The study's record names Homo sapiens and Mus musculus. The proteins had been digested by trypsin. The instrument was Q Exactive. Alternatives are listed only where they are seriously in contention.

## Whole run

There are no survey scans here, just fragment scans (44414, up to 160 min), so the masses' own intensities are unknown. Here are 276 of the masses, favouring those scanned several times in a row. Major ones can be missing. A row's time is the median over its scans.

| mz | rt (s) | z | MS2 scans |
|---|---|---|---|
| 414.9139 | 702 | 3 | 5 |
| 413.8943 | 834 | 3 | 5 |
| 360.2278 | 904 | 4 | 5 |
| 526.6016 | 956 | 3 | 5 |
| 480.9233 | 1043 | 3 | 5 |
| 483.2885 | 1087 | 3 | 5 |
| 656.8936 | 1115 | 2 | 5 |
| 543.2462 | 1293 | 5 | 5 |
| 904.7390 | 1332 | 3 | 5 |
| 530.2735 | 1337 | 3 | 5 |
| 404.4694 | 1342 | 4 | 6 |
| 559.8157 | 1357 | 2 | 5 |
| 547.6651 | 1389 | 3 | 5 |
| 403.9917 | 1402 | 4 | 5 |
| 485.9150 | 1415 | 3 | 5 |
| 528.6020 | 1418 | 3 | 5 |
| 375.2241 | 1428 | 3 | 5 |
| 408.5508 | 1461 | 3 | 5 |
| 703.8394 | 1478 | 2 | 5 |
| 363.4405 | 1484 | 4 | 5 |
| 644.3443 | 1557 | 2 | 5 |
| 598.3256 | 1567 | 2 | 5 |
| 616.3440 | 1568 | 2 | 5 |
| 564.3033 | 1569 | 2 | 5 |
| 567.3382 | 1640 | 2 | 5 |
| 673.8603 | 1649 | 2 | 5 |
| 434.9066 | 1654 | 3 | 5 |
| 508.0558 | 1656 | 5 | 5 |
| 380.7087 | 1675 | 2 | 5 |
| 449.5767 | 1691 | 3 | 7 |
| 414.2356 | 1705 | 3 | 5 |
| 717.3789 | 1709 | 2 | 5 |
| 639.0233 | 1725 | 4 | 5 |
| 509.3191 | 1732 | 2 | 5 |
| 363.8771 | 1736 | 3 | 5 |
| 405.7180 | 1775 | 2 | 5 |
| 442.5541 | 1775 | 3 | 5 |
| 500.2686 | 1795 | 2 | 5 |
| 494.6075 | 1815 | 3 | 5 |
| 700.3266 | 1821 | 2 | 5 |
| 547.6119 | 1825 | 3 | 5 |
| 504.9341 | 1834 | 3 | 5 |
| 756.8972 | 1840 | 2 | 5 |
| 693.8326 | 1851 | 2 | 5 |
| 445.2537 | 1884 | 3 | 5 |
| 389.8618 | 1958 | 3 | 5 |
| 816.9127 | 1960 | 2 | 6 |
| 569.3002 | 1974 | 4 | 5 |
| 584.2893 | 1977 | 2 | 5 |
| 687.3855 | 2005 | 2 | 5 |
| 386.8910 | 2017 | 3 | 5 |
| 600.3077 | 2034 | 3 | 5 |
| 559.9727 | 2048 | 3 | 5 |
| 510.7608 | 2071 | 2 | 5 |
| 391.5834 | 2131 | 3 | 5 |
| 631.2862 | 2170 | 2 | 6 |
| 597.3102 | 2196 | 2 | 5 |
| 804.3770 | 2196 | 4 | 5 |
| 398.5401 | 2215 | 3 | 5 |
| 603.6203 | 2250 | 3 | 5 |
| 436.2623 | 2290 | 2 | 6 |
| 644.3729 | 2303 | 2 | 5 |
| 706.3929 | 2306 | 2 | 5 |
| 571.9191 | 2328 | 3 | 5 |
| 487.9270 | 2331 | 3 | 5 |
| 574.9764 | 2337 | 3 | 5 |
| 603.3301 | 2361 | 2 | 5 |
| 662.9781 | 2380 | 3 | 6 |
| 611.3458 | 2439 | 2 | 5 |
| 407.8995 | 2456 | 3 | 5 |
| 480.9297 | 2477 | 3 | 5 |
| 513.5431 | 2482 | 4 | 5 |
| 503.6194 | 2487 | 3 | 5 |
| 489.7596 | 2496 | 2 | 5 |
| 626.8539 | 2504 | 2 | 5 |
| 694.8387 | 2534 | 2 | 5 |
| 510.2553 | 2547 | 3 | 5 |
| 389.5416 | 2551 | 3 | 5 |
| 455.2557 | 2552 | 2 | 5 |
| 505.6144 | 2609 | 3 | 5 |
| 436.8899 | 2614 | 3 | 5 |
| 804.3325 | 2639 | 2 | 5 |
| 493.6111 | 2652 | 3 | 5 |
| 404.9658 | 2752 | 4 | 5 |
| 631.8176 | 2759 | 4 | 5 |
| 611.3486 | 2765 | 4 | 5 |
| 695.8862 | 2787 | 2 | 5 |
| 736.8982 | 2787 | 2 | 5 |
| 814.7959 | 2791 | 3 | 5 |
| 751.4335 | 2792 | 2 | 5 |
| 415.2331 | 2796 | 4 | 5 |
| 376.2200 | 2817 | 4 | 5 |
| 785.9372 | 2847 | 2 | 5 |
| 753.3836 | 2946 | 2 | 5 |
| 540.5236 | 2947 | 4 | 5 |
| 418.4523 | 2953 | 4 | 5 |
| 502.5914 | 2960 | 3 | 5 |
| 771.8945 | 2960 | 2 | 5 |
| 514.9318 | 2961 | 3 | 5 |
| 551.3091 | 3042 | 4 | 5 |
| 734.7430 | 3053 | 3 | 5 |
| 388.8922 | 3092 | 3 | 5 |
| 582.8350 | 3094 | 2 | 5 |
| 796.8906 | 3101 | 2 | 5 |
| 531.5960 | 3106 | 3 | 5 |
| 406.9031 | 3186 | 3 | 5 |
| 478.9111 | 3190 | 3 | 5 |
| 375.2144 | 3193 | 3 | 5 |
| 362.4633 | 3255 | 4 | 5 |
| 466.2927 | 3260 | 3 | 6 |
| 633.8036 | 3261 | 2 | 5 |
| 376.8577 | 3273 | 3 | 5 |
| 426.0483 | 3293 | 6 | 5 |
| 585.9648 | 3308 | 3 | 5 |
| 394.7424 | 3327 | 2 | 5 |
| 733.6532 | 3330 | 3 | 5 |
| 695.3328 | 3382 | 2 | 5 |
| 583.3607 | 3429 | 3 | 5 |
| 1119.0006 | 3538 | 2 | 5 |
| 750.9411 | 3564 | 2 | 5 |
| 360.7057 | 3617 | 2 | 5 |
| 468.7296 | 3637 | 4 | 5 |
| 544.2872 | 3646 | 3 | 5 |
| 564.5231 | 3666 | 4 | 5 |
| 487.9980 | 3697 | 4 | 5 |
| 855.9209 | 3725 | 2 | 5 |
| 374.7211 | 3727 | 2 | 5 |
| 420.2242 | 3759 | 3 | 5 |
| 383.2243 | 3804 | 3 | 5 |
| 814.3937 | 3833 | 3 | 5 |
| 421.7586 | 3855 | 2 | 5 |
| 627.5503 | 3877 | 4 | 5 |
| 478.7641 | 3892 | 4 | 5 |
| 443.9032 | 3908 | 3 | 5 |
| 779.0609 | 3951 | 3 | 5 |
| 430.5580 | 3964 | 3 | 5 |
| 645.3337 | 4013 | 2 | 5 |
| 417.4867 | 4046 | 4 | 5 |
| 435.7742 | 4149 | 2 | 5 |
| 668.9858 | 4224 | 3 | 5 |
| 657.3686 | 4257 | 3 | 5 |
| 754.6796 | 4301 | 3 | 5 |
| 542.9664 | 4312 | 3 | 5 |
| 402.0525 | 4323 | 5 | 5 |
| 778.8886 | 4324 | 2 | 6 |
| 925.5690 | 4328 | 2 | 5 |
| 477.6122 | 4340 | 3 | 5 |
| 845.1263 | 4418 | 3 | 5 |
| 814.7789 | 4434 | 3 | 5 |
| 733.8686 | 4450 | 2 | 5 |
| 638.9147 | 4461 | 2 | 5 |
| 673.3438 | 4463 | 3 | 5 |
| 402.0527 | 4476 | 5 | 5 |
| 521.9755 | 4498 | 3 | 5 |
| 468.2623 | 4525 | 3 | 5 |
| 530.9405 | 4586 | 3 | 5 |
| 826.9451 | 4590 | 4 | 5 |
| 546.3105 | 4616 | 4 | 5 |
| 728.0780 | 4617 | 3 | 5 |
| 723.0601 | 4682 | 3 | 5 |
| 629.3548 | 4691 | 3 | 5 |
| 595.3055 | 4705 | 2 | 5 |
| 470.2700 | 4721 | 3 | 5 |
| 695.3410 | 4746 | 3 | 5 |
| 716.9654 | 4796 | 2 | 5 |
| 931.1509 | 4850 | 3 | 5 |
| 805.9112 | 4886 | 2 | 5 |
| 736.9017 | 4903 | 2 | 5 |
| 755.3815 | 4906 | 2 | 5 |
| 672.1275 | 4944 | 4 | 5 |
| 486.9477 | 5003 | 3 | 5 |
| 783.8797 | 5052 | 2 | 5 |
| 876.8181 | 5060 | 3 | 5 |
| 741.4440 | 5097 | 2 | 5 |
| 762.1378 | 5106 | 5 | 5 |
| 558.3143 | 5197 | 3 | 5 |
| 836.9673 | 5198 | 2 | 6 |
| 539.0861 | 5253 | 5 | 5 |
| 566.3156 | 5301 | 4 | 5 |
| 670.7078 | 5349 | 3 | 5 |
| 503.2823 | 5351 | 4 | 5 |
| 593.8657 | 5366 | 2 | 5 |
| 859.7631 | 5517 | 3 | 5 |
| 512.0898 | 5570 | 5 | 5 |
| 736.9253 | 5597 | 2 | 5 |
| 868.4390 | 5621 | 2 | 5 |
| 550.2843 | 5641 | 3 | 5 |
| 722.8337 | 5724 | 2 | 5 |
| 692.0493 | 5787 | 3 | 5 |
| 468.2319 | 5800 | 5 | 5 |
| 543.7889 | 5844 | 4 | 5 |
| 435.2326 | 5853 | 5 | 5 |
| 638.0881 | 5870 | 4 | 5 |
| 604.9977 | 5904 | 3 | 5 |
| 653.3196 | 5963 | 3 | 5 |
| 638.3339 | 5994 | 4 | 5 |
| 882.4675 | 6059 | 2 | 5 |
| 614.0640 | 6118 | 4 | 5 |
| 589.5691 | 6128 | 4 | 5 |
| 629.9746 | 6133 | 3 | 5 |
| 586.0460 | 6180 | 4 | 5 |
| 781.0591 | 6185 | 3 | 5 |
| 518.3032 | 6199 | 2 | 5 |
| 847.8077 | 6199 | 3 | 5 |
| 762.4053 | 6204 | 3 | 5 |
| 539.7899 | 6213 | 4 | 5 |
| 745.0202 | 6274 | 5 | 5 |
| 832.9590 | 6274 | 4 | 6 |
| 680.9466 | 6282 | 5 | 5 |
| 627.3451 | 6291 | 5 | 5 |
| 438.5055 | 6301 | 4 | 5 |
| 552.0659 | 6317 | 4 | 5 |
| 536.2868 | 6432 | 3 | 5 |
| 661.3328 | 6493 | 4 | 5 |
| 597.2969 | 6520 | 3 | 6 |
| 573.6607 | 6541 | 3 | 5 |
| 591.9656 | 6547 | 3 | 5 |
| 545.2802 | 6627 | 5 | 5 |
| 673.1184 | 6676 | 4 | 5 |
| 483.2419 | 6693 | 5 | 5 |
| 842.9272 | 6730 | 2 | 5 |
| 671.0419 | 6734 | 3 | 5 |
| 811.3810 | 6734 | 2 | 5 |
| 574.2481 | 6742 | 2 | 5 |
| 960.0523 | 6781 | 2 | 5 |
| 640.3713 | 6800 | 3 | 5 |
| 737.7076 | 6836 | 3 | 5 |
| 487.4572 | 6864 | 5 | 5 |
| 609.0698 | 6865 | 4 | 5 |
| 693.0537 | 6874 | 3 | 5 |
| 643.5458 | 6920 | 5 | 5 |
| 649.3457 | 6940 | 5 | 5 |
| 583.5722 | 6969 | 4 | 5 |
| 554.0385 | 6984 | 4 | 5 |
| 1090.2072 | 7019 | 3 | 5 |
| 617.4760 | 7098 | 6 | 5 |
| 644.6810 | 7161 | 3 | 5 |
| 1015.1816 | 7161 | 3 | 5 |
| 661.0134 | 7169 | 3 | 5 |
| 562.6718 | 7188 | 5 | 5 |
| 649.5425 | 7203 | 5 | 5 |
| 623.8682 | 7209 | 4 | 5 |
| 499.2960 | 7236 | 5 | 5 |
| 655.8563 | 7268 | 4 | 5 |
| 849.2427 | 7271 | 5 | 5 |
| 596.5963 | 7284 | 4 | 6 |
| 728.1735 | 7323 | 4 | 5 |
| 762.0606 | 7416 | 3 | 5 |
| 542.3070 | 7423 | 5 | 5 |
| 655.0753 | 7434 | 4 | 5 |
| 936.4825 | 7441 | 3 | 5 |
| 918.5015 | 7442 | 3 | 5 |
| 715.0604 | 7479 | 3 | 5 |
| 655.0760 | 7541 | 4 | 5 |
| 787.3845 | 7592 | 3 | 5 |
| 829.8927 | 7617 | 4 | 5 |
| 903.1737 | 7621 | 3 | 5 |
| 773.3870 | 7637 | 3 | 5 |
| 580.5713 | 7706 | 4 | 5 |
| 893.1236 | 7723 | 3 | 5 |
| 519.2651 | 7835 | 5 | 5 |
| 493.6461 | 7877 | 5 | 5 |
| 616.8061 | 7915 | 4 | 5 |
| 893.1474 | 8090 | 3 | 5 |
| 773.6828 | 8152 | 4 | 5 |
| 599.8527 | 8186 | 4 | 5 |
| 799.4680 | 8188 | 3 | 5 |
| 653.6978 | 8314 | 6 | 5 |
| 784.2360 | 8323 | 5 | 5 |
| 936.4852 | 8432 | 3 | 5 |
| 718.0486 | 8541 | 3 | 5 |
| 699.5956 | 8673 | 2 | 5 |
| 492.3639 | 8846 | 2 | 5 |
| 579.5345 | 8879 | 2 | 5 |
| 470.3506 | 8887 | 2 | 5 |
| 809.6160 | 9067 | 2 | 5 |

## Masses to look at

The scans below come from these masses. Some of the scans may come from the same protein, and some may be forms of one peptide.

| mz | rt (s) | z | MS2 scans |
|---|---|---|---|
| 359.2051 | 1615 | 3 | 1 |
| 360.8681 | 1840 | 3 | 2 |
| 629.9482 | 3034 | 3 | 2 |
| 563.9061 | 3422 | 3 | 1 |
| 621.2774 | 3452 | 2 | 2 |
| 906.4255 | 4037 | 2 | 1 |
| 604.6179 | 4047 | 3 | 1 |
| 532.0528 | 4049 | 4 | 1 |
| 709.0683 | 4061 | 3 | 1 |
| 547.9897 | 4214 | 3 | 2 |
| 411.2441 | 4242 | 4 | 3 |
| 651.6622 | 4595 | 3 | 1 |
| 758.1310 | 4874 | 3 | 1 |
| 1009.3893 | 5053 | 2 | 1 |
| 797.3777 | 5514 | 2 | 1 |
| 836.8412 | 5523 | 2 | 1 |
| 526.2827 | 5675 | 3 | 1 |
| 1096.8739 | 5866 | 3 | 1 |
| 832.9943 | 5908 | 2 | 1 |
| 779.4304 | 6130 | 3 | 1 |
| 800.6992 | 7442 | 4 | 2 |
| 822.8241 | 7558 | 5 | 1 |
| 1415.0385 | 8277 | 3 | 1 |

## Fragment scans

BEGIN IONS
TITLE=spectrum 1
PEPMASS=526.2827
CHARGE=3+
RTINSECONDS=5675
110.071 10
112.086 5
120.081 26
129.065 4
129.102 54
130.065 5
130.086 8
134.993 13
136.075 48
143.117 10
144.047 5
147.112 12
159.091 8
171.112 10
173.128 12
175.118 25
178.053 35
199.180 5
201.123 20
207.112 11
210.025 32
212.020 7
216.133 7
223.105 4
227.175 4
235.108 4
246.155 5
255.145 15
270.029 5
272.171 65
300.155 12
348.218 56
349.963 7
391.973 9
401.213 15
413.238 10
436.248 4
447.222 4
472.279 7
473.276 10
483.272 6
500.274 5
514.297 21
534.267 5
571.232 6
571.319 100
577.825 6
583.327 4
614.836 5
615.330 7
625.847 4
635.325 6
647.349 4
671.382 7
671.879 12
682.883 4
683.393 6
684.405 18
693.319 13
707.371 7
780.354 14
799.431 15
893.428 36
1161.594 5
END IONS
Candidate sequences:
* LSSKGSFADLGLEPR - 0.99
Protein: Probable ATP-dependent RNA helicase DDX28 (DDX28, Q9NUL7)
Explained peaks: 112.086 immonium R-17 | 120.081 immonium F | 143.117 internal LG-28 | 171.112 internal LG | 173.128 a(2) | 175.118 y(1) | 201.123 b(2) | 207.112 internal SF-28 | 216.133 internal SK | 235.108 internal SF | 255.145 y(2)-17 | 272.171 y(2) | 300.155 internal ADL | 401.213 y(3) | 413.238 internal LGLE | 447.222 b(9)^2 | 473.276 b(5) | 514.297 y(4) | 571.319 y(5) | 684.405 y(6) | 707.371 b(7) | 799.431 y(7) | 893.428 b(9) | 1161.594 y(11)

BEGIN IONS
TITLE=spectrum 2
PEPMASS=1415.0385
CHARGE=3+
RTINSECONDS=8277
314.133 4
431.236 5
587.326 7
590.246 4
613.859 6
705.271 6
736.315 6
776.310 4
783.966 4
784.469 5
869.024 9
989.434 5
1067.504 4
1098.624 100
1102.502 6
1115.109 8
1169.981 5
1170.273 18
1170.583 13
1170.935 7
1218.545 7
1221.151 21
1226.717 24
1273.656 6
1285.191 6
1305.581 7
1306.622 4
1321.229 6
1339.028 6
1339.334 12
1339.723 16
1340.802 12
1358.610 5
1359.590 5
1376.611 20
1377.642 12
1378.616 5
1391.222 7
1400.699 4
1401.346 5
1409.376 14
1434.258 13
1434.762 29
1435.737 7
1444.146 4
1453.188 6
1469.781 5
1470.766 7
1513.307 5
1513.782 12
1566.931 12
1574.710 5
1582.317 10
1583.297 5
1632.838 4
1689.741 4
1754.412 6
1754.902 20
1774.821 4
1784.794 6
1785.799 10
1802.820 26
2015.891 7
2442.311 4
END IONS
Candidate sequences:
* IDSYQEPFTHSAPESIPDTFEDAVNILKPSTIIGVAGAGR - 0.90
Protein: NAD-dependent malic enzyme, mitochondrial (ME2, P23368)
Explained peaks: 314.133 internal PES | 431.236 y(5) | 587.326 y(7) | 590.246 b(5)-17 | 613.859 y(13)^2 | 705.271 internal PDTFED | 736.315 b(6) | 783.966 y(16)^2 | 784.469 y(16)^2+i | 869.024 y(18)^2 | 1098.624 y(12) | 1115.109 y(22)^2 | 1218.545 b(10) | 1221.151 y(24)^2 | 1226.717 y(13) | 1305.581 b(11) | 1321.229 y(26)^2 | 1358.610 b(12)-18 | 1359.590 b(12)-17 | 1376.611 b(12) | 1409.376 p-17^3 | 1434.258 y(28)^2 | 1434.762 y(28)^2+i | 1444.146 b(26)-17^2 | 1469.781 y(29)^2 | 1513.307 y(30)^2 | 1566.931 y(16) | 1689.741 b(15) | 1754.412 y(34)^2 | 1754.902 y(34)^2+i | 1774.821 a(16) | 1784.794 b(16)-18 | 1785.799 b(16)-17 | 1802.820 b(16)

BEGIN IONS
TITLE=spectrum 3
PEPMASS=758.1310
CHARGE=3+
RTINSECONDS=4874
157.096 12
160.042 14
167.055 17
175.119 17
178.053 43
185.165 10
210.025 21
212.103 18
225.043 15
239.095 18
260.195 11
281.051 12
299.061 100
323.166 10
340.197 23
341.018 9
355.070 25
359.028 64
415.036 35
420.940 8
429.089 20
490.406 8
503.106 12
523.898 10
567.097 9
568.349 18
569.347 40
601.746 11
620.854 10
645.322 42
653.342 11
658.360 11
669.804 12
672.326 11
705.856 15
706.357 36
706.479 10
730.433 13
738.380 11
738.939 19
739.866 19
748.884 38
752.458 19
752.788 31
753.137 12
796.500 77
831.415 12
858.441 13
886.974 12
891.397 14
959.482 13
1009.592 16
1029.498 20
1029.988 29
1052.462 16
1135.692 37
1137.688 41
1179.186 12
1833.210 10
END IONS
Candidate sequences:
* FGNPRKPVLKPNKPLILANR - 0.60
Protein: Small ribosomal subunit protein mS37 (CHCHD1, Q96BP2), if the peptide is right
Explained peaks: 175.119 y(1) | 340.197 internal KPN | 568.349 y(10)^2 | 569.347 b(10)^2 | 730.433 b(13)-17^2 | 738.939 b(13)^2 | 752.458 p-17^3 | 752.788 p-17^3+i | 796.500 y(7) | 1009.592 b(9) | 1135.692 y(10) | 1137.688 b(10)

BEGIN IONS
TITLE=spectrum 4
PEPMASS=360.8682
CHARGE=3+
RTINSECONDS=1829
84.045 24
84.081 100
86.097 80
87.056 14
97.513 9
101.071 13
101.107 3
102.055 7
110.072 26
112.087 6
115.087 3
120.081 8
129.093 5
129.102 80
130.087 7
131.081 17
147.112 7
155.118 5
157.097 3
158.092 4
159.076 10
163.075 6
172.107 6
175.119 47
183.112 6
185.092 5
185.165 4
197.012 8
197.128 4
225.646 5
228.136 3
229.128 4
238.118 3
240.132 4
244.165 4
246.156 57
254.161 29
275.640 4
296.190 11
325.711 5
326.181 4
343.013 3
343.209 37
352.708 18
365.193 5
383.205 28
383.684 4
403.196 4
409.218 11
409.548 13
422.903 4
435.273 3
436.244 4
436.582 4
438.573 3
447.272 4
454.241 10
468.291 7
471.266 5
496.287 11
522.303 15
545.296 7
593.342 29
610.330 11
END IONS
Candidate sequences:
* RPELNQPAR - 0.99
Protein: Probable ATP-dependent RNA helicase DDX28 (DDX28, Q9NUL7)
Explained peaks: 84.045 immonium E-18 | 86.097 immonium L/I | 87.056 immonium N | 101.071 immonium Q | 102.055 immonium E | 112.087 immonium R-17 | 158.092 y(1)-17 | 172.107 y(3)^2 | 175.119 y(1) | 229.128 y(2)-17 | 240.132 b(4)-17^2 | 246.156 y(2) | 254.161 b(2) | 326.181 y(3)-17 | 343.209 y(3) | 365.193 b(3)-18 | 383.205 b(3) | 409.218 b(7)-18^2 | 454.241 y(4)-17 | 468.291 a(4) | 471.266 y(4) | 496.287 b(4) | 610.330 b(5)

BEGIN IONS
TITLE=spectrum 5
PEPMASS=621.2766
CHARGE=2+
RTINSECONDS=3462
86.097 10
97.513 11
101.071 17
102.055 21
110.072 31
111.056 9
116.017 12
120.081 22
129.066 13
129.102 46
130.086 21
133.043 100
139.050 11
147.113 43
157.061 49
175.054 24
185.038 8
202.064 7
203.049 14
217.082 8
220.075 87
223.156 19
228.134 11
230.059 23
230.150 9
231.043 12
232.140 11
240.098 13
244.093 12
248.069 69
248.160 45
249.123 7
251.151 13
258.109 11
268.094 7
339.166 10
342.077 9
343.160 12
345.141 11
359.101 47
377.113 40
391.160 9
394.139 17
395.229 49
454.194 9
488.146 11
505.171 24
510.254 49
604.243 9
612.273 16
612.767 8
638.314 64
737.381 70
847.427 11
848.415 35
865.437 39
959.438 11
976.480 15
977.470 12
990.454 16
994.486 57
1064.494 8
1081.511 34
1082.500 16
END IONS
Candidate sequences:
* C(+57.02)SEQVQDFTK - 0.99
Protein: COX assembly mitochondrial protein homolog (CMC1, Q7Z7K0)
Explained peaks: 101.071 immonium Q | 102.055 immonium E | 120.081 immonium F | 129.102 y(1)-18 | 130.086 y(1)-17 | 133.043 a(1) | 147.113 y(1) | 217.082 internal SE | 220.075 a(2) | 228.134 internal QV | 230.059 b(2)-18 | 230.150 y(2)-18 | 240.098 internal EQ-18 | 244.093 internal QD | 248.069 b(2) | 248.160 y(2) | 249.123 internal FT | 258.109 internal EQ | 343.160 internal VQD | 345.141 internal SEQ | 359.101 b(3)-18 | 377.113 b(3) | 391.160 internal QDF | 395.229 y(3) | 488.146 b(4)-17 | 505.171 b(4) | 510.254 y(4) | 604.243 b(5) | 612.273 p-18^2 | 612.767 p-17^2 | 638.314 y(5) | 737.381 y(6) | 847.427 y(7)-18 | 848.415 y(7)-17 | 865.437 y(7) | 976.480 y(8)-18 | 994.486 y(8) | 1064.494 y(9)-17 | 1081.511 y(9)

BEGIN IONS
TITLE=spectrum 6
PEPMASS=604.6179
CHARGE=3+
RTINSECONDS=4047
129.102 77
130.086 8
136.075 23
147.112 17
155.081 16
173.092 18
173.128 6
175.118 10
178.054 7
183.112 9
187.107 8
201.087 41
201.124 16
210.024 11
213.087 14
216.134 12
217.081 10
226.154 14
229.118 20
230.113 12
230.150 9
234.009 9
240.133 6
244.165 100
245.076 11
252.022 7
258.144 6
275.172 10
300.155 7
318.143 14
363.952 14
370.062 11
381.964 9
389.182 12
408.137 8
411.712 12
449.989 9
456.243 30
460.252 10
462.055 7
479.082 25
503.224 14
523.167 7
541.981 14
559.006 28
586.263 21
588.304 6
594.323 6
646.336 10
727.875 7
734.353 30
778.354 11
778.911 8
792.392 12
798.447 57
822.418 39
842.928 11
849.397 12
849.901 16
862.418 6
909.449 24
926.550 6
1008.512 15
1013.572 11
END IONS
Candidate sequences:
* TKSESTSGATQFMPDPK - 0.90
Protein: MICOS complex subunit MIC27 (APOOL, Q6UXV4)
Explained peaks: 129.102 y(1)-18 | 130.086 y(1)-17 | 147.112 y(1) | 226.154 y(2)-18 | 230.113 internal GAT | 230.150 b(2) | 244.165 y(2) | 300.155 b(3)-17 | 456.243 y(4) | 734.353 y(6) | 778.354 b(8) | 849.397 b(9) | 862.418 y(7)

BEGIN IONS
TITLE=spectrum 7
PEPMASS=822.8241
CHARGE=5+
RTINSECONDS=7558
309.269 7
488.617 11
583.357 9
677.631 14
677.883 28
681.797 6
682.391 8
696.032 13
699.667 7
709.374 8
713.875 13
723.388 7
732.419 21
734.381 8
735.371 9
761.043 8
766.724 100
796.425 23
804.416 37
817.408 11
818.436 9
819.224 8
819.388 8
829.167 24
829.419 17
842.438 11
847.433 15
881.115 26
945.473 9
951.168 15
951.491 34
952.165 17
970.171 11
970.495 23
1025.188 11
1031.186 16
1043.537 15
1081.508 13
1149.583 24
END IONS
Candidate sequences:
* LQQGLAANPSGYGPLTELPDWSYADGRPAPPMKGQLRR at M+2 - 0.90
Protein: Large ribosomal subunit protein mL52 (MRPL52, Q86TS9)
Explained peaks: 488.617 y(13)^3 | 682.391 b(7) | 696.032 y(18)^3 | 732.419 y(13)^2 | 734.381 y(19)^3 | 766.724 y(20)^3 | 796.425 b(8) | 804.416 y(21)^3 | 847.433 y(22)^3 | 881.115 y(23)^3 | 951.168 y(25)^3 | 970.171 y(26)^3 | 1043.537 y(18)^2 | 1149.583 y(20)^2

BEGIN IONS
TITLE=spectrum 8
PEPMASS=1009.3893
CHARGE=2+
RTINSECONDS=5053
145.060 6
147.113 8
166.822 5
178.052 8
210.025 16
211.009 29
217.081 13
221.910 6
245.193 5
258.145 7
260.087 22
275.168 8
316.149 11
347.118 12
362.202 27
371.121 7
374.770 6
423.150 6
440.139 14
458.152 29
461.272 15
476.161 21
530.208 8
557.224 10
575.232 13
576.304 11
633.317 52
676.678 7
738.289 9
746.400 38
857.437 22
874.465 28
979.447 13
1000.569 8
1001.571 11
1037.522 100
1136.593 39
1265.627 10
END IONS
Candidate sequences:
* SLDSDESEDEDDDYQQK - 0.55
Protein: 28 kDa heat- and acid-stable phosphoprotein (Pdap1, Q3UHX2, Mus musculus), if the peptide is right
Explained peaks: 147.113 y(1) | 258.145 y(2)-17 | 275.168 y(2) | 316.149 b(3)

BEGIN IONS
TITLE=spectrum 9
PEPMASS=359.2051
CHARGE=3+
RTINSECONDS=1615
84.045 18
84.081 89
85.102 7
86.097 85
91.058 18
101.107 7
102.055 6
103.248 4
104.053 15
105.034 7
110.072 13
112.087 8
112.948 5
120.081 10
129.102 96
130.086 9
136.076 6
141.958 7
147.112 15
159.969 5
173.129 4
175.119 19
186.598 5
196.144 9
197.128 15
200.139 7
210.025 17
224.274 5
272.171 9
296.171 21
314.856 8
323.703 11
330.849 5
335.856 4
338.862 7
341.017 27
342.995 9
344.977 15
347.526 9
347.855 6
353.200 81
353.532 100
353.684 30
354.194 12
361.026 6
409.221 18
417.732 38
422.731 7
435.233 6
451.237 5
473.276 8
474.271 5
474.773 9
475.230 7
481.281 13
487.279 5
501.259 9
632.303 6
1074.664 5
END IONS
Candidate sequences:
* QLKDRYPR - 0.99
Protein: GTP-binding protein 10 (GTPBP10, A4D1E9)
Explained peaks: 84.045 immonium Q-17 | 84.081 immonium K-17 | 86.097 immonium L/I | 101.107 immonium K | 112.087 immonium R-17 | 136.076 immonium Y | 175.119 y(1) | 272.171 y(2) | 296.171 y(4)^2 | 353.200 p-18^3 | 353.532 p-17^3 | 353.684 y(5)^2 | 409.221 y(6)-17^2 | 417.732 y(6)^2 | 435.233 y(3) | 474.271 y(7)^2

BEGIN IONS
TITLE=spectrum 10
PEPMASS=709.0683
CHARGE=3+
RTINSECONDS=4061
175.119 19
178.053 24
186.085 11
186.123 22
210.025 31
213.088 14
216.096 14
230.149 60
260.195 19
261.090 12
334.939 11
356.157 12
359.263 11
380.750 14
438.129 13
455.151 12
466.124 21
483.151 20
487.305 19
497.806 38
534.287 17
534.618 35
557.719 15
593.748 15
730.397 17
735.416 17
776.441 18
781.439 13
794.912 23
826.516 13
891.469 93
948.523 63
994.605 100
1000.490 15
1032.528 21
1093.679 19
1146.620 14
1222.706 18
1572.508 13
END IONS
Candidate sequences:
* TKLGSSSEIEVPAKTTHVLK - 0.90
Protein: MICOS complex subunit MIC27 (APOOL, Q6UXV4)
Explained peaks: 230.149 b(2) | 260.195 y(2) | 359.263 y(3) | 497.806 y(9)^2 | 776.441 y(14)^2 | 826.516 y(7) | 948.523 y(18)^2 | 994.605 y(9) | 1032.528 b(10) | 1093.679 y(10) | 1222.706 y(11)

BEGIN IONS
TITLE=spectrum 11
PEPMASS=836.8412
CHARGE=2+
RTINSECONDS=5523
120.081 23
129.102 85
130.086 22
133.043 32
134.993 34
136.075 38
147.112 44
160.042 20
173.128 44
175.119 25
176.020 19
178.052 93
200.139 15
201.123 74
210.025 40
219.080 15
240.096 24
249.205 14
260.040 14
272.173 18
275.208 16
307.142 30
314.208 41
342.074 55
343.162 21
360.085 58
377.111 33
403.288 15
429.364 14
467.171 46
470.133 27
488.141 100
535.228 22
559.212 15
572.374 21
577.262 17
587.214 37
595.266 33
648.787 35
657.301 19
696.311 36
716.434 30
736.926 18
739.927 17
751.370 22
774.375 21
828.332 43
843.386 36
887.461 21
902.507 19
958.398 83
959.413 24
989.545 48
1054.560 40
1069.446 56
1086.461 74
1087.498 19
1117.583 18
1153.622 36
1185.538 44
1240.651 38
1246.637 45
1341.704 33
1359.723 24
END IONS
Candidate sequences:
* C(+39.99)SEQVQDFTKC(+57.02)C(+57.02)K - 0.70
Protein: COX assembly mitochondrial protein homolog (CMC1, Q7Z7K0), if the peptide is right
Explained peaks: 120.081 immonium F | 129.102 y(1)-18 | 130.086 y(1)-17 | 133.043 immonium C(cam) | 147.112 y(1) | 307.142 y(2) | 342.074 b(3)-18 | 343.162 internal VQD | 360.085 b(3) | 467.171 y(3) | 470.133 b(4)-18 | 488.141 b(4) | 535.228 y(8)-17^2 | 559.212 a(5) | 587.214 b(5) | 595.266 y(4) | 648.787 y(10)-17^2 | 657.301 y(10)^2 | 696.311 y(5) | 828.332 p-17^2 | 843.386 y(6) | 958.398 y(7) | 1069.446 y(8)-17 | 1086.461 y(8) | 1185.538 y(9)

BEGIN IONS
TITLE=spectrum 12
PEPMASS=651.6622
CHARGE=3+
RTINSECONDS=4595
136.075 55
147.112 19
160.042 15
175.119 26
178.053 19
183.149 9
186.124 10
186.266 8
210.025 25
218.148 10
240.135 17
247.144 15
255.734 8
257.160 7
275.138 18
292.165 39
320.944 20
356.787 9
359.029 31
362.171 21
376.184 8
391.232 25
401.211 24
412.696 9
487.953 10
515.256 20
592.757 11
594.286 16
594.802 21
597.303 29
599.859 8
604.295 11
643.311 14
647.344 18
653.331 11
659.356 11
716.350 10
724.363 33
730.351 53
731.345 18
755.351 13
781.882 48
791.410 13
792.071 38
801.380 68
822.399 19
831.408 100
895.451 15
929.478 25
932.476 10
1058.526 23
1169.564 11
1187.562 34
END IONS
Candidate sequences:
* YKVDFIEEKASQNPER - 0.99
Protein: Large ribosomal subunit protein mL39 (MRPL39, Q9NYK5)
Explained peaks: 136.075 immonium Y | 175.119 y(1) | 275.138 b(2)-17 | 292.165 b(2) | 362.171 internal VDF | 376.184 internal DFI | 391.232 b(3) | 401.211 y(3) | 515.256 y(4) | 594.286 y(10)^2 | 597.303 y(15)^3 | 643.311 y(5) | 653.331 b(5) | 724.363 y(12)^2 | 730.351 y(6) | 781.882 y(13)^2 | 801.380 y(7) | 822.399 y(14)-18^2 | 831.408 y(14)^2 | 895.451 b(7) | 929.478 y(8) | 1058.526 y(9) | 1169.564 y(10)-18 | 1187.562 y(10)

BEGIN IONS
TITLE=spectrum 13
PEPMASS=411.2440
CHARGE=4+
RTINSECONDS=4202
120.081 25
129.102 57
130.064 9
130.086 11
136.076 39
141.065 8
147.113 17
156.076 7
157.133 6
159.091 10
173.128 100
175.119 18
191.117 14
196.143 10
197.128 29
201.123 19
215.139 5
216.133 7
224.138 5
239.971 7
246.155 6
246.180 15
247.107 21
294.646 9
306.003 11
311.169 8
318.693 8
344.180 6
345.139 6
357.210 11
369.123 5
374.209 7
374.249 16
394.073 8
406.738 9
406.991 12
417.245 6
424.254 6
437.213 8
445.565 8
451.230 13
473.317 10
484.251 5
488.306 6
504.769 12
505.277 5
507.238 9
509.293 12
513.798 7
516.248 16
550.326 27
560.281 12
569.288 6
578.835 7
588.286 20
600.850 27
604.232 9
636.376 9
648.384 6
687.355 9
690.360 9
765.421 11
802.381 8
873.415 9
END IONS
Candidate sequences:
* QLSLTPRTEKIEVK - 0.90
Protein: Large ribosomal subunit protein mL39 (MRPL39, Q9NYK5)
Explained peaks: 129.102 y(1)-18 | 130.086 y(1)-17 | 147.113 y(1) | 224.138 b(2)-18 | 246.180 y(2) | 311.169 b(3)-18 | 357.210 y(3)-18 | 406.738 p-18^4 | 406.991 p-17^4 | 424.254 b(4)-18 | 484.251 internal PRTE | 488.306 y(4) | 550.326 y(9)^2 | 600.850 y(10)^2 | 648.384 y(11)-18^2

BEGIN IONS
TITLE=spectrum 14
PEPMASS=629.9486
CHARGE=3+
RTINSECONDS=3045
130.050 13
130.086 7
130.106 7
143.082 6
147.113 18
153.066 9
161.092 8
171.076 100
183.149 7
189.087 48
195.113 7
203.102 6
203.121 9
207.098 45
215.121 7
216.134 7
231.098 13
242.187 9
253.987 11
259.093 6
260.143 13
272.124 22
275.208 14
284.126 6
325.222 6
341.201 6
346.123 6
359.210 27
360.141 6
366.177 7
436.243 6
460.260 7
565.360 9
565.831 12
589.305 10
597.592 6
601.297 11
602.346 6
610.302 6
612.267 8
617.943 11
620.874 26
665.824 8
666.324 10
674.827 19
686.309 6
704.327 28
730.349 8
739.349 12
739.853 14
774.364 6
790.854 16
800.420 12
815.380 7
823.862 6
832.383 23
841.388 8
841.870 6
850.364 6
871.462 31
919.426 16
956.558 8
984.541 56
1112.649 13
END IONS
Candidate sequences:
* KMVTEDQSKATEECTST - 0.99
Protein: Large ribosomal subunit protein mL39 (MRPL39, Q9NYK5)
Explained peaks: 189.087 y(2)-18 | 207.098 y(2) | 260.143 b(2) | 341.201 b(3)-18 | 346.123 internal TED | 359.210 b(3) | 360.141 internal TEE | 460.260 b(4) | 589.305 b(5) | 601.297 b(11)-18^2 | 610.302 b(11)^2 | 665.824 b(12)-18^2 | 666.324 b(12)-17^2 | 674.827 b(12)^2 | 686.309 b(6)-18 | 704.327 b(6) | 730.349 b(13)-18^2 | 739.349 b(13)^2 | 739.853 b(13)^2+i | 790.854 b(14)^2 | 832.383 b(7) | 841.388 b(15)^2 | 919.426 b(8)

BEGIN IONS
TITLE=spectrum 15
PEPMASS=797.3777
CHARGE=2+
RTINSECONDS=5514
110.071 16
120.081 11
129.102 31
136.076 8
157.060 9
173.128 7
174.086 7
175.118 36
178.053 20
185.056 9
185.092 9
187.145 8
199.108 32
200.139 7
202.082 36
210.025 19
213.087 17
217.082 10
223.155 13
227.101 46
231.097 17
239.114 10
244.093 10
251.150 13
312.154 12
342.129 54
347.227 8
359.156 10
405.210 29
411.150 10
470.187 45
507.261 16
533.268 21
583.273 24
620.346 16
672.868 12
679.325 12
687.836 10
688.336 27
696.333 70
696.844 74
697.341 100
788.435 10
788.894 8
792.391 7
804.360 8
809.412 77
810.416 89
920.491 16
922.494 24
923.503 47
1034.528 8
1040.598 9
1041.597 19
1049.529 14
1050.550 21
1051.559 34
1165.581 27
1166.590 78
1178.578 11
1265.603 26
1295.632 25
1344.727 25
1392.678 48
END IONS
Candidate sequences:
* SNPEDQ(+0.98)ILYQTER - 0.90
Protein: Malectin (MLEC, Q14165)
Explained peaks: 136.076 immonium Y | 174.086 a(2) | 175.118 y(1) | 185.056 b(2)-17 | 199.108 internal PE-28 | 202.082 b(2) | 213.087 internal TE-18 | 227.101 internal PE | 231.097 internal TE | 342.129 internal PED | 359.156 internal QTE | 405.210 y(3) | 411.150 b(4)-17 | 533.268 y(4) | 687.836 y(11)-18^2 | 688.336 y(11)-17^2 | 696.333 y(5) | 696.844 y(11)^2 | 697.341 internal PEDQ(+0.98)IL | 792.391 y(6)-17 | 809.412 y(6) | 922.494 y(7) | 1034.528 y(8)-17 | 1051.559 y(8) | 1166.590 y(9) | 1295.632 y(10) | 1392.678 y(11)

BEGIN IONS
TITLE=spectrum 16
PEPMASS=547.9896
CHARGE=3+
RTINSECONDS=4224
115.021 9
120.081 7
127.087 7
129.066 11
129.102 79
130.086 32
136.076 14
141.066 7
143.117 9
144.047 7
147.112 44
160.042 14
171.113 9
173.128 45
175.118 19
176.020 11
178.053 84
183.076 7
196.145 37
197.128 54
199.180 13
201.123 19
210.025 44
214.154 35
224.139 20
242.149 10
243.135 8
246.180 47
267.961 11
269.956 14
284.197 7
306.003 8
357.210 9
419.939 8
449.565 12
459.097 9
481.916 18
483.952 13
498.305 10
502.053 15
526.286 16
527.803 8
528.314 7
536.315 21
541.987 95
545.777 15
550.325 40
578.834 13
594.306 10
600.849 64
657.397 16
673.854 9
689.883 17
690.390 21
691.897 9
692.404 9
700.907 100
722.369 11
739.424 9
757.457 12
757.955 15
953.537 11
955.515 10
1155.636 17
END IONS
The same neutral mass as scan 13, in a different charge state and at about the same time. Recurring here: scan 13's y(1), y(2), y(9)^2 and y(10)^2.
Candidate sequences:
* QLSLTPRTEKIEVK - 0.99
Protein: Large ribosomal subunit protein mL39 (MRPL39, Q9NYK5)
Explained peaks: 129.102 y(1)-18 | 130.086 y(1)-17 | 147.112 y(1) | 173.128 internal LS-28 | 201.123 internal LS | 214.154 a(2) | 224.139 b(2)-18 | 242.149 b(2) | 243.135 internal IE | 246.180 y(2) | 357.210 y(3)-18 | 526.286 b(5)-17 | 541.987 p-18^3 | 550.325 y(9)^2 | 600.849 y(10)^2 | 657.397 y(11)^2 | 689.883 b(12)-18^2 | 690.390 b(12)-18^2+i | 691.897 y(12)-18^2 | 692.404 y(12)-18^2+i | 700.907 y(12)^2 | 739.424 b(13)-18^2

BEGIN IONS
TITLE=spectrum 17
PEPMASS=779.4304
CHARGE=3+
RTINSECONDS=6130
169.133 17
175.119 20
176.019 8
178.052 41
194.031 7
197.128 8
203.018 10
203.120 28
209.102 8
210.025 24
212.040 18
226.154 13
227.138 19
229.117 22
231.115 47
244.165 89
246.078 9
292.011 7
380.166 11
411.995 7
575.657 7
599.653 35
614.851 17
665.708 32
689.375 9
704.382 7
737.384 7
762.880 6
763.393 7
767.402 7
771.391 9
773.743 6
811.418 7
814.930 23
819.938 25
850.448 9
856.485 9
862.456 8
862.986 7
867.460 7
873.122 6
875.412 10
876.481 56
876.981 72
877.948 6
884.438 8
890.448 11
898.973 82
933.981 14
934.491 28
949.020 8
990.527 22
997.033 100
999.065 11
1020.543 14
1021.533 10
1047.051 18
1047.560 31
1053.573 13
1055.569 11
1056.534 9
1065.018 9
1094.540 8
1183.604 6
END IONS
Candidate sequences:
* VMIPVPAGVEDGQTVRMPVGKR - 0.90
Protein: DnaJ homolog subfamily A member 3, mitochondrial (DNAJA3, Q96EY1)
Explained peaks: 175.119 y(1) | 203.120 a(2) | 231.115 b(2) | 614.851 y(11)^2 | 773.743 p-17^3 | 814.930 y(15)^2 | 850.448 y(16)^2 | 898.973 y(17)^2 | 997.033 y(19)^2 | 1053.573 y(20)^2

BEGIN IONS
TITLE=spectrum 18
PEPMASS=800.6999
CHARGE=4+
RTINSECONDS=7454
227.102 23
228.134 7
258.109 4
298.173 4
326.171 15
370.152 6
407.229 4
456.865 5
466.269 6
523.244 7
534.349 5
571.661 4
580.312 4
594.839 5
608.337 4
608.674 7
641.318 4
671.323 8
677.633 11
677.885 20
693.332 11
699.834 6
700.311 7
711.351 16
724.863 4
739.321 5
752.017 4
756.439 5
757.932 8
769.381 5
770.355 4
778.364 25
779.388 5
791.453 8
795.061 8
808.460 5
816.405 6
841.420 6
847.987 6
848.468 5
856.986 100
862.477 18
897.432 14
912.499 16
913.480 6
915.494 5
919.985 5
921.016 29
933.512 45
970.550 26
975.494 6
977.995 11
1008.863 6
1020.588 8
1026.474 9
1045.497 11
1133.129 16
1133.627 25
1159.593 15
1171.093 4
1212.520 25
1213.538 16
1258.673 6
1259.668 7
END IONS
Candidate sequences:
* VLHALQEAAPEVVQPTTVQSSTIPSLLRGR at M+2 - 0.90
Protein: Probable ATP-dependent RNA helicase DDX28 (DDX28, Q9NUL7)
Explained peaks: 227.102 internal PE | 228.134 internal VQ | 258.109 internal QE | 326.171 internal PEV | 534.349 b(5) | 571.661 y(16)^3 | 580.312 b(11)^2 | 757.932 y(14)^2 | 791.453 b(7) | 808.460 y(15)^2 | 847.987 y(16)-18^2 | 848.468 y(16)-17^2 | 856.986 y(16)^2 | 862.477 b(8) | 912.499 y(17)-17^2 | 915.494 b(9)-18 | 921.016 y(17)^2 | 933.512 b(9) | 970.550 y(18)^2 | 1133.129 y(21)^2 | 1133.627 y(21)^2+i | 1159.593 b(11) | 1258.673 b(12) | 1259.668 y(24)-18^2

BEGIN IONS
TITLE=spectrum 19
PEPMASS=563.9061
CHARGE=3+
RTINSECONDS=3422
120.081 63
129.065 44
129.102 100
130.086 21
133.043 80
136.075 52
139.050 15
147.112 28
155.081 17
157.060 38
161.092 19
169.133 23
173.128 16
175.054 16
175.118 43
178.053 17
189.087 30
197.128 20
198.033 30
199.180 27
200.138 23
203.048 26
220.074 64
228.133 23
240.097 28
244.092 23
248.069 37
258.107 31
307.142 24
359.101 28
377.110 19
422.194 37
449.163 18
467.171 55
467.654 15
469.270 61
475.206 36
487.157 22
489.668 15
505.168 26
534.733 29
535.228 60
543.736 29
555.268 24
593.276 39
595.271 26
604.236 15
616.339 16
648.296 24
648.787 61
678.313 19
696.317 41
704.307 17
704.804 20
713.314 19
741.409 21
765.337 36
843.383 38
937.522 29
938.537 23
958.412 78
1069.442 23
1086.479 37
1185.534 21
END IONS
Relative to scan 5, the neutral mass is about 448.16 Da heavier. The peaks in common include scan 5's b(2), b(3), b(4), b(5) and y(1). Moved by the same mass: that scan's y(2) to 696.317 (y(5) here), y(3) to 843.383 (y(6) here), y(4) to 958.412 (y(7) here), y(5) to 1086.479 (y(8) here), y(6) to 1185.534 (y(9) here).
Candidate sequences:
* C(+57.02)SEQVQDFTKC(+57.02)C(+57.02)K - 0.99
Protein: COX assembly mitochondrial protein homolog (CMC1, Q7Z7K0)
Explained peaks: 120.081 immonium F | 129.102 y(1)-18 | 130.086 y(1)-17 | 133.043 a(1) | 147.112 y(1) | 200.138 internal QV-28 | 220.074 a(2) | 228.133 internal QV | 240.097 internal EQ-18 | 244.092 internal QD | 248.069 b(2) | 258.107 internal EQ | 307.142 y(2) | 359.101 b(3)-18 | 377.110 b(3) | 422.194 y(6)^2 | 449.163 y(3)-18 | 467.171 y(3) | 487.157 b(4)-18 | 505.168 b(4) | 534.733 y(8)-18^2 | 535.228 y(8)-17^2 | 543.736 y(8)^2 | 593.276 y(9)^2 | 595.271 y(4) | 604.236 b(5) | 648.296 y(10)-18^2 | 648.787 y(10)-17^2 | 678.313 y(5)-18 | 696.317 y(5) | 713.314 y(11)-17^2 | 765.337 y(12)^2 | 843.383 y(6) | 958.412 y(7) | 1069.442 y(8)-17 | 1086.479 y(8) | 1185.534 y(9)

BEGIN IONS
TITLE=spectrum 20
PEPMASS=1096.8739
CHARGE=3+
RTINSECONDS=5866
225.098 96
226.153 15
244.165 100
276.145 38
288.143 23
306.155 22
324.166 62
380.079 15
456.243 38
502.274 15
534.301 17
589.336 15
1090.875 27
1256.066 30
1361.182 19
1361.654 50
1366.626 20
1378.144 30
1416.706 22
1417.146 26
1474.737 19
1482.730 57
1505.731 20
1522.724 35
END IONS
Candidate sequences:
* HSVPLPTELSSEAKTKSESTSGATQFMPDPK at M+1 - 0.60
Protein: MICOS complex subunit MIC27 (APOOL, Q6UXV4), if the peptide is right
Explained peaks: 225.098 b(2) | 226.153 y(2)-18 | 244.165 y(2) | 306.155 b(3)-18 | 324.166 b(3) | 456.243 y(4) | 534.301 b(5) | 1366.626 y(13) | 1482.730 y(28)^2 | 1522.724 b(29)^2

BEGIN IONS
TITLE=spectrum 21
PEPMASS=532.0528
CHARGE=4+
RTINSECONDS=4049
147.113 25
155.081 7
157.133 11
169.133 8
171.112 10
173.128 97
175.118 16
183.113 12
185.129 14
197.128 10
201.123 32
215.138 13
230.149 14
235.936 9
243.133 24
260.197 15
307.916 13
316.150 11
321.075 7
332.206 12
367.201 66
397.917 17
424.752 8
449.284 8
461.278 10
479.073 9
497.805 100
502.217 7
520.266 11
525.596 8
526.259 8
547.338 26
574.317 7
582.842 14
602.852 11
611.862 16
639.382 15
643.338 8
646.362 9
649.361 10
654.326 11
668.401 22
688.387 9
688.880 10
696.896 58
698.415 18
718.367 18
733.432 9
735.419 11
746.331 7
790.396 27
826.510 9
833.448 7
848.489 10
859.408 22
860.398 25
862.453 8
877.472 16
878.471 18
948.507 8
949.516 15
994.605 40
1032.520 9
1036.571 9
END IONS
Same neutral mass as scan 10, at another charge and at about the same time. Shared peaks include scan 10's b(2), b(10), y(2), y(7), y(9) and y(9)^2.
Candidate sequences:
* TKLGSSSEIEVPAKTTHVLK - 0.99
Protein: MICOS complex subunit MIC27 (APOOL, Q6UXV4)
Explained peaks: 147.113 y(1) | 230.149 b(2) | 260.197 y(2) | 332.206 y(9)^3 | 449.284 y(8)^2 | 497.805 y(9)^2 | 547.338 y(10)^2 | 574.317 b(6) | 602.852 y(11)-18^2 | 611.862 y(11)^2 | 643.338 b(7)-18 | 668.401 y(12)^2 | 698.415 y(6) | 790.396 b(8) | 826.510 y(7) | 994.605 y(9) | 1032.520 b(10)

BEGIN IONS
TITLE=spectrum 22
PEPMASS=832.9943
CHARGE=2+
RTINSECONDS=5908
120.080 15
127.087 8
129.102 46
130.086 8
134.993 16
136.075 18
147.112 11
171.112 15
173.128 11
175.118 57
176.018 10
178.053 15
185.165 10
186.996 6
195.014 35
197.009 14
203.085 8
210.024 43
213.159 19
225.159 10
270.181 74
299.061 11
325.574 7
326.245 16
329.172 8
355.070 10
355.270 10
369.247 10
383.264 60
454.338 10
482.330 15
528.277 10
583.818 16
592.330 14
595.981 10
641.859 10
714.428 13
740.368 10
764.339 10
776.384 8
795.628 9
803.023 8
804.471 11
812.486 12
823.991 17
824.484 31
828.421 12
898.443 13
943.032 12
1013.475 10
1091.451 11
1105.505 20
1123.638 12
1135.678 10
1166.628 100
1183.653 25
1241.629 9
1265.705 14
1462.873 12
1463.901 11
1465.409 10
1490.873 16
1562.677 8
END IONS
Candidate sequences:
* GLVLVPSRELAQQVR - 0.99
Protein: Probable ATP-dependent RNA helicase DDX28 (DDX28, Q9NUL7)
Explained peaks: 171.112 b(2) | 175.118 y(1) | 185.165 internal LV-28 | 213.159 internal LV | 270.181 b(3) | 326.245 internal LVL | 355.270 a(4) | 383.264 b(4) | 454.338 a(5) | 482.330 b(5) | 583.818 y(10)-17^2 | 592.330 y(10)^2 | 641.859 y(11)^2 | 714.428 y(6) | 804.471 y(14)^2 | 823.991 p-18^2 | 824.484 p-17^2 | 1135.678 b(11) | 1166.628 y(10)-17 | 1183.653 y(10) | 1265.705 y(11)-17 | 1462.873 a(14) | 1490.873 b(14)

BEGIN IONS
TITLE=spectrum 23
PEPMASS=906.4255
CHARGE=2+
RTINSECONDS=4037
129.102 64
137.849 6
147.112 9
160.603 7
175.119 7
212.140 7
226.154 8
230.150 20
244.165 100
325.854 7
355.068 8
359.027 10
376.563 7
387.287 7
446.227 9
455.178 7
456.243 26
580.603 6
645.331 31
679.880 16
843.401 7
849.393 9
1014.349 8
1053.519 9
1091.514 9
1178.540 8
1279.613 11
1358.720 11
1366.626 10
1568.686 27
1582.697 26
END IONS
The same neutral mass as scan 6, at another charge and at about the same time. Shared peaks include that scan's b(2), b(9), y(1), y(2) and y(4).
Candidate sequences:
* TKSESTSGATQFMPDPK - 0.99
Protein: MICOS complex subunit MIC27 (APOOL, Q6UXV4)
Explained peaks: 129.102 y(1)-18 | 147.112 y(1) | 212.140 b(2)-18 | 226.154 y(2)-18 | 230.150 b(2) | 244.165 y(2) | 446.227 b(4) | 456.243 y(4) | 849.393 b(9) | 1091.514 y(10) | 1178.540 y(11) | 1366.626 y(13) | 1568.686 b(15) | 1582.697 y(15)

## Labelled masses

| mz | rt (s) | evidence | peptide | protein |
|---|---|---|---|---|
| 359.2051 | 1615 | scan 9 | QLKDRYPR | GTPBP10 |
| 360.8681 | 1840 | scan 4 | RPELNQPAR | DDX28 |
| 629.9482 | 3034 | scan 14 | KMVTEDQSKATEECTST | MRPL39 |
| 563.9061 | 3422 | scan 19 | C(+57.02)SEQVQDFTKC(+57.02)C(+57.02)K | CMC1 |
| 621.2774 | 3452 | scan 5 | C(+57.02)SEQVQDFTK | CMC1 |
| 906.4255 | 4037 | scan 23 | TKSESTSGATQFMPDPK | APOOL |
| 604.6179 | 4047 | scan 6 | TKSESTSGATQFMPDPK | APOOL |
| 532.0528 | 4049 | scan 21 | TKLGSSSEIEVPAKTTHVLK | APOOL |
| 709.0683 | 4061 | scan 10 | TKLGSSSEIEVPAKTTHVLK | APOOL |
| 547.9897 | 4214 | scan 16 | QLSLTPRTEKIEVK | MRPL39 |
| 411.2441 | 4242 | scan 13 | QLSLTPRTEKIEVK | MRPL39 |
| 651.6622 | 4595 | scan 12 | YKVDFIEEKASQNPER | MRPL39 |
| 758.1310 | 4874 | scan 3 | FGNPRKPVLKPNKPLILANR (uncertain) | CHCHD1, if the peptide is right |
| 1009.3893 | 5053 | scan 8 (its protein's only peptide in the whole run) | SLDSDESEDEDDDYQQK (uncertain) | Pdap1, if the peptide is right (rests on one peptide) |
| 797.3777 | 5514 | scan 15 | SNPEDQ(+0.98)ILYQTER | MLEC |
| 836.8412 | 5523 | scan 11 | C(+39.99)SEQVQDFTKC(+57.02)C(+57.02)K (uncertain) | CMC1, if the peptide is right |
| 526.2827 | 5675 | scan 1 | LSSKGSFADLGLEPR | DDX28 |
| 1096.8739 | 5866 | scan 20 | HSVPLPTELSSEAKTKSESTSGATQFMPDPK at M+1 (uncertain) | APOOL, if the peptide is right |
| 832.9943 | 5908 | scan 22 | GLVLVPSRELAQQVR | DDX28 |
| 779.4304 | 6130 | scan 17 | VMIPVPAGVEDGQTVRMPVGKR | DNAJA3 |
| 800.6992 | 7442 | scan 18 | VLHALQEAAPEVVQPTTVQSSTIPSLLRGR at M+2 | DDX28 |
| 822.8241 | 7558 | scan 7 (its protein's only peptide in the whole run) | LQQGLAANPSGYGPLTELPDWSYADGRPAPPMKGQLRR at M+2 | MRPL52 (rests on one peptide) |
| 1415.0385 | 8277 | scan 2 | IDSYQEPFTHSAPESIPDTFEDAVNILKPSTIIGVAGAGR | ME2 |

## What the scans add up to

- Scans 1, 4, 18 and 22: 4 peptides of Probable ATP-dependent RNA helicase DDX28 (DDX28, Q9NUL7). These scans cover residues 73-81, 122-166 and 206-220 of its 540 residues.
- Scans 5 and 19: 2 peptides of COX assembly mitochondrial protein homolog (CMC1, Q7Z7K0). These scans cover residues 31-43 of its 106 residues. Scan 11 may belong here too.
- Scans 6, 10, 21 and 23: 2 peptides of MICOS complex subunit MIC27 (APOOL, Q6UXV4). These scans cover residues 199-218 and 233-249 of its 268 residues. Scan 20 may belong here too.
- Scans 12, 13, 14 and 16: 3 peptides of Large ribosomal subunit protein mL39 (MRPL39, Q9NYK5). These scans cover residues 55-68, 235-250 and 322-338 of its 338 residues.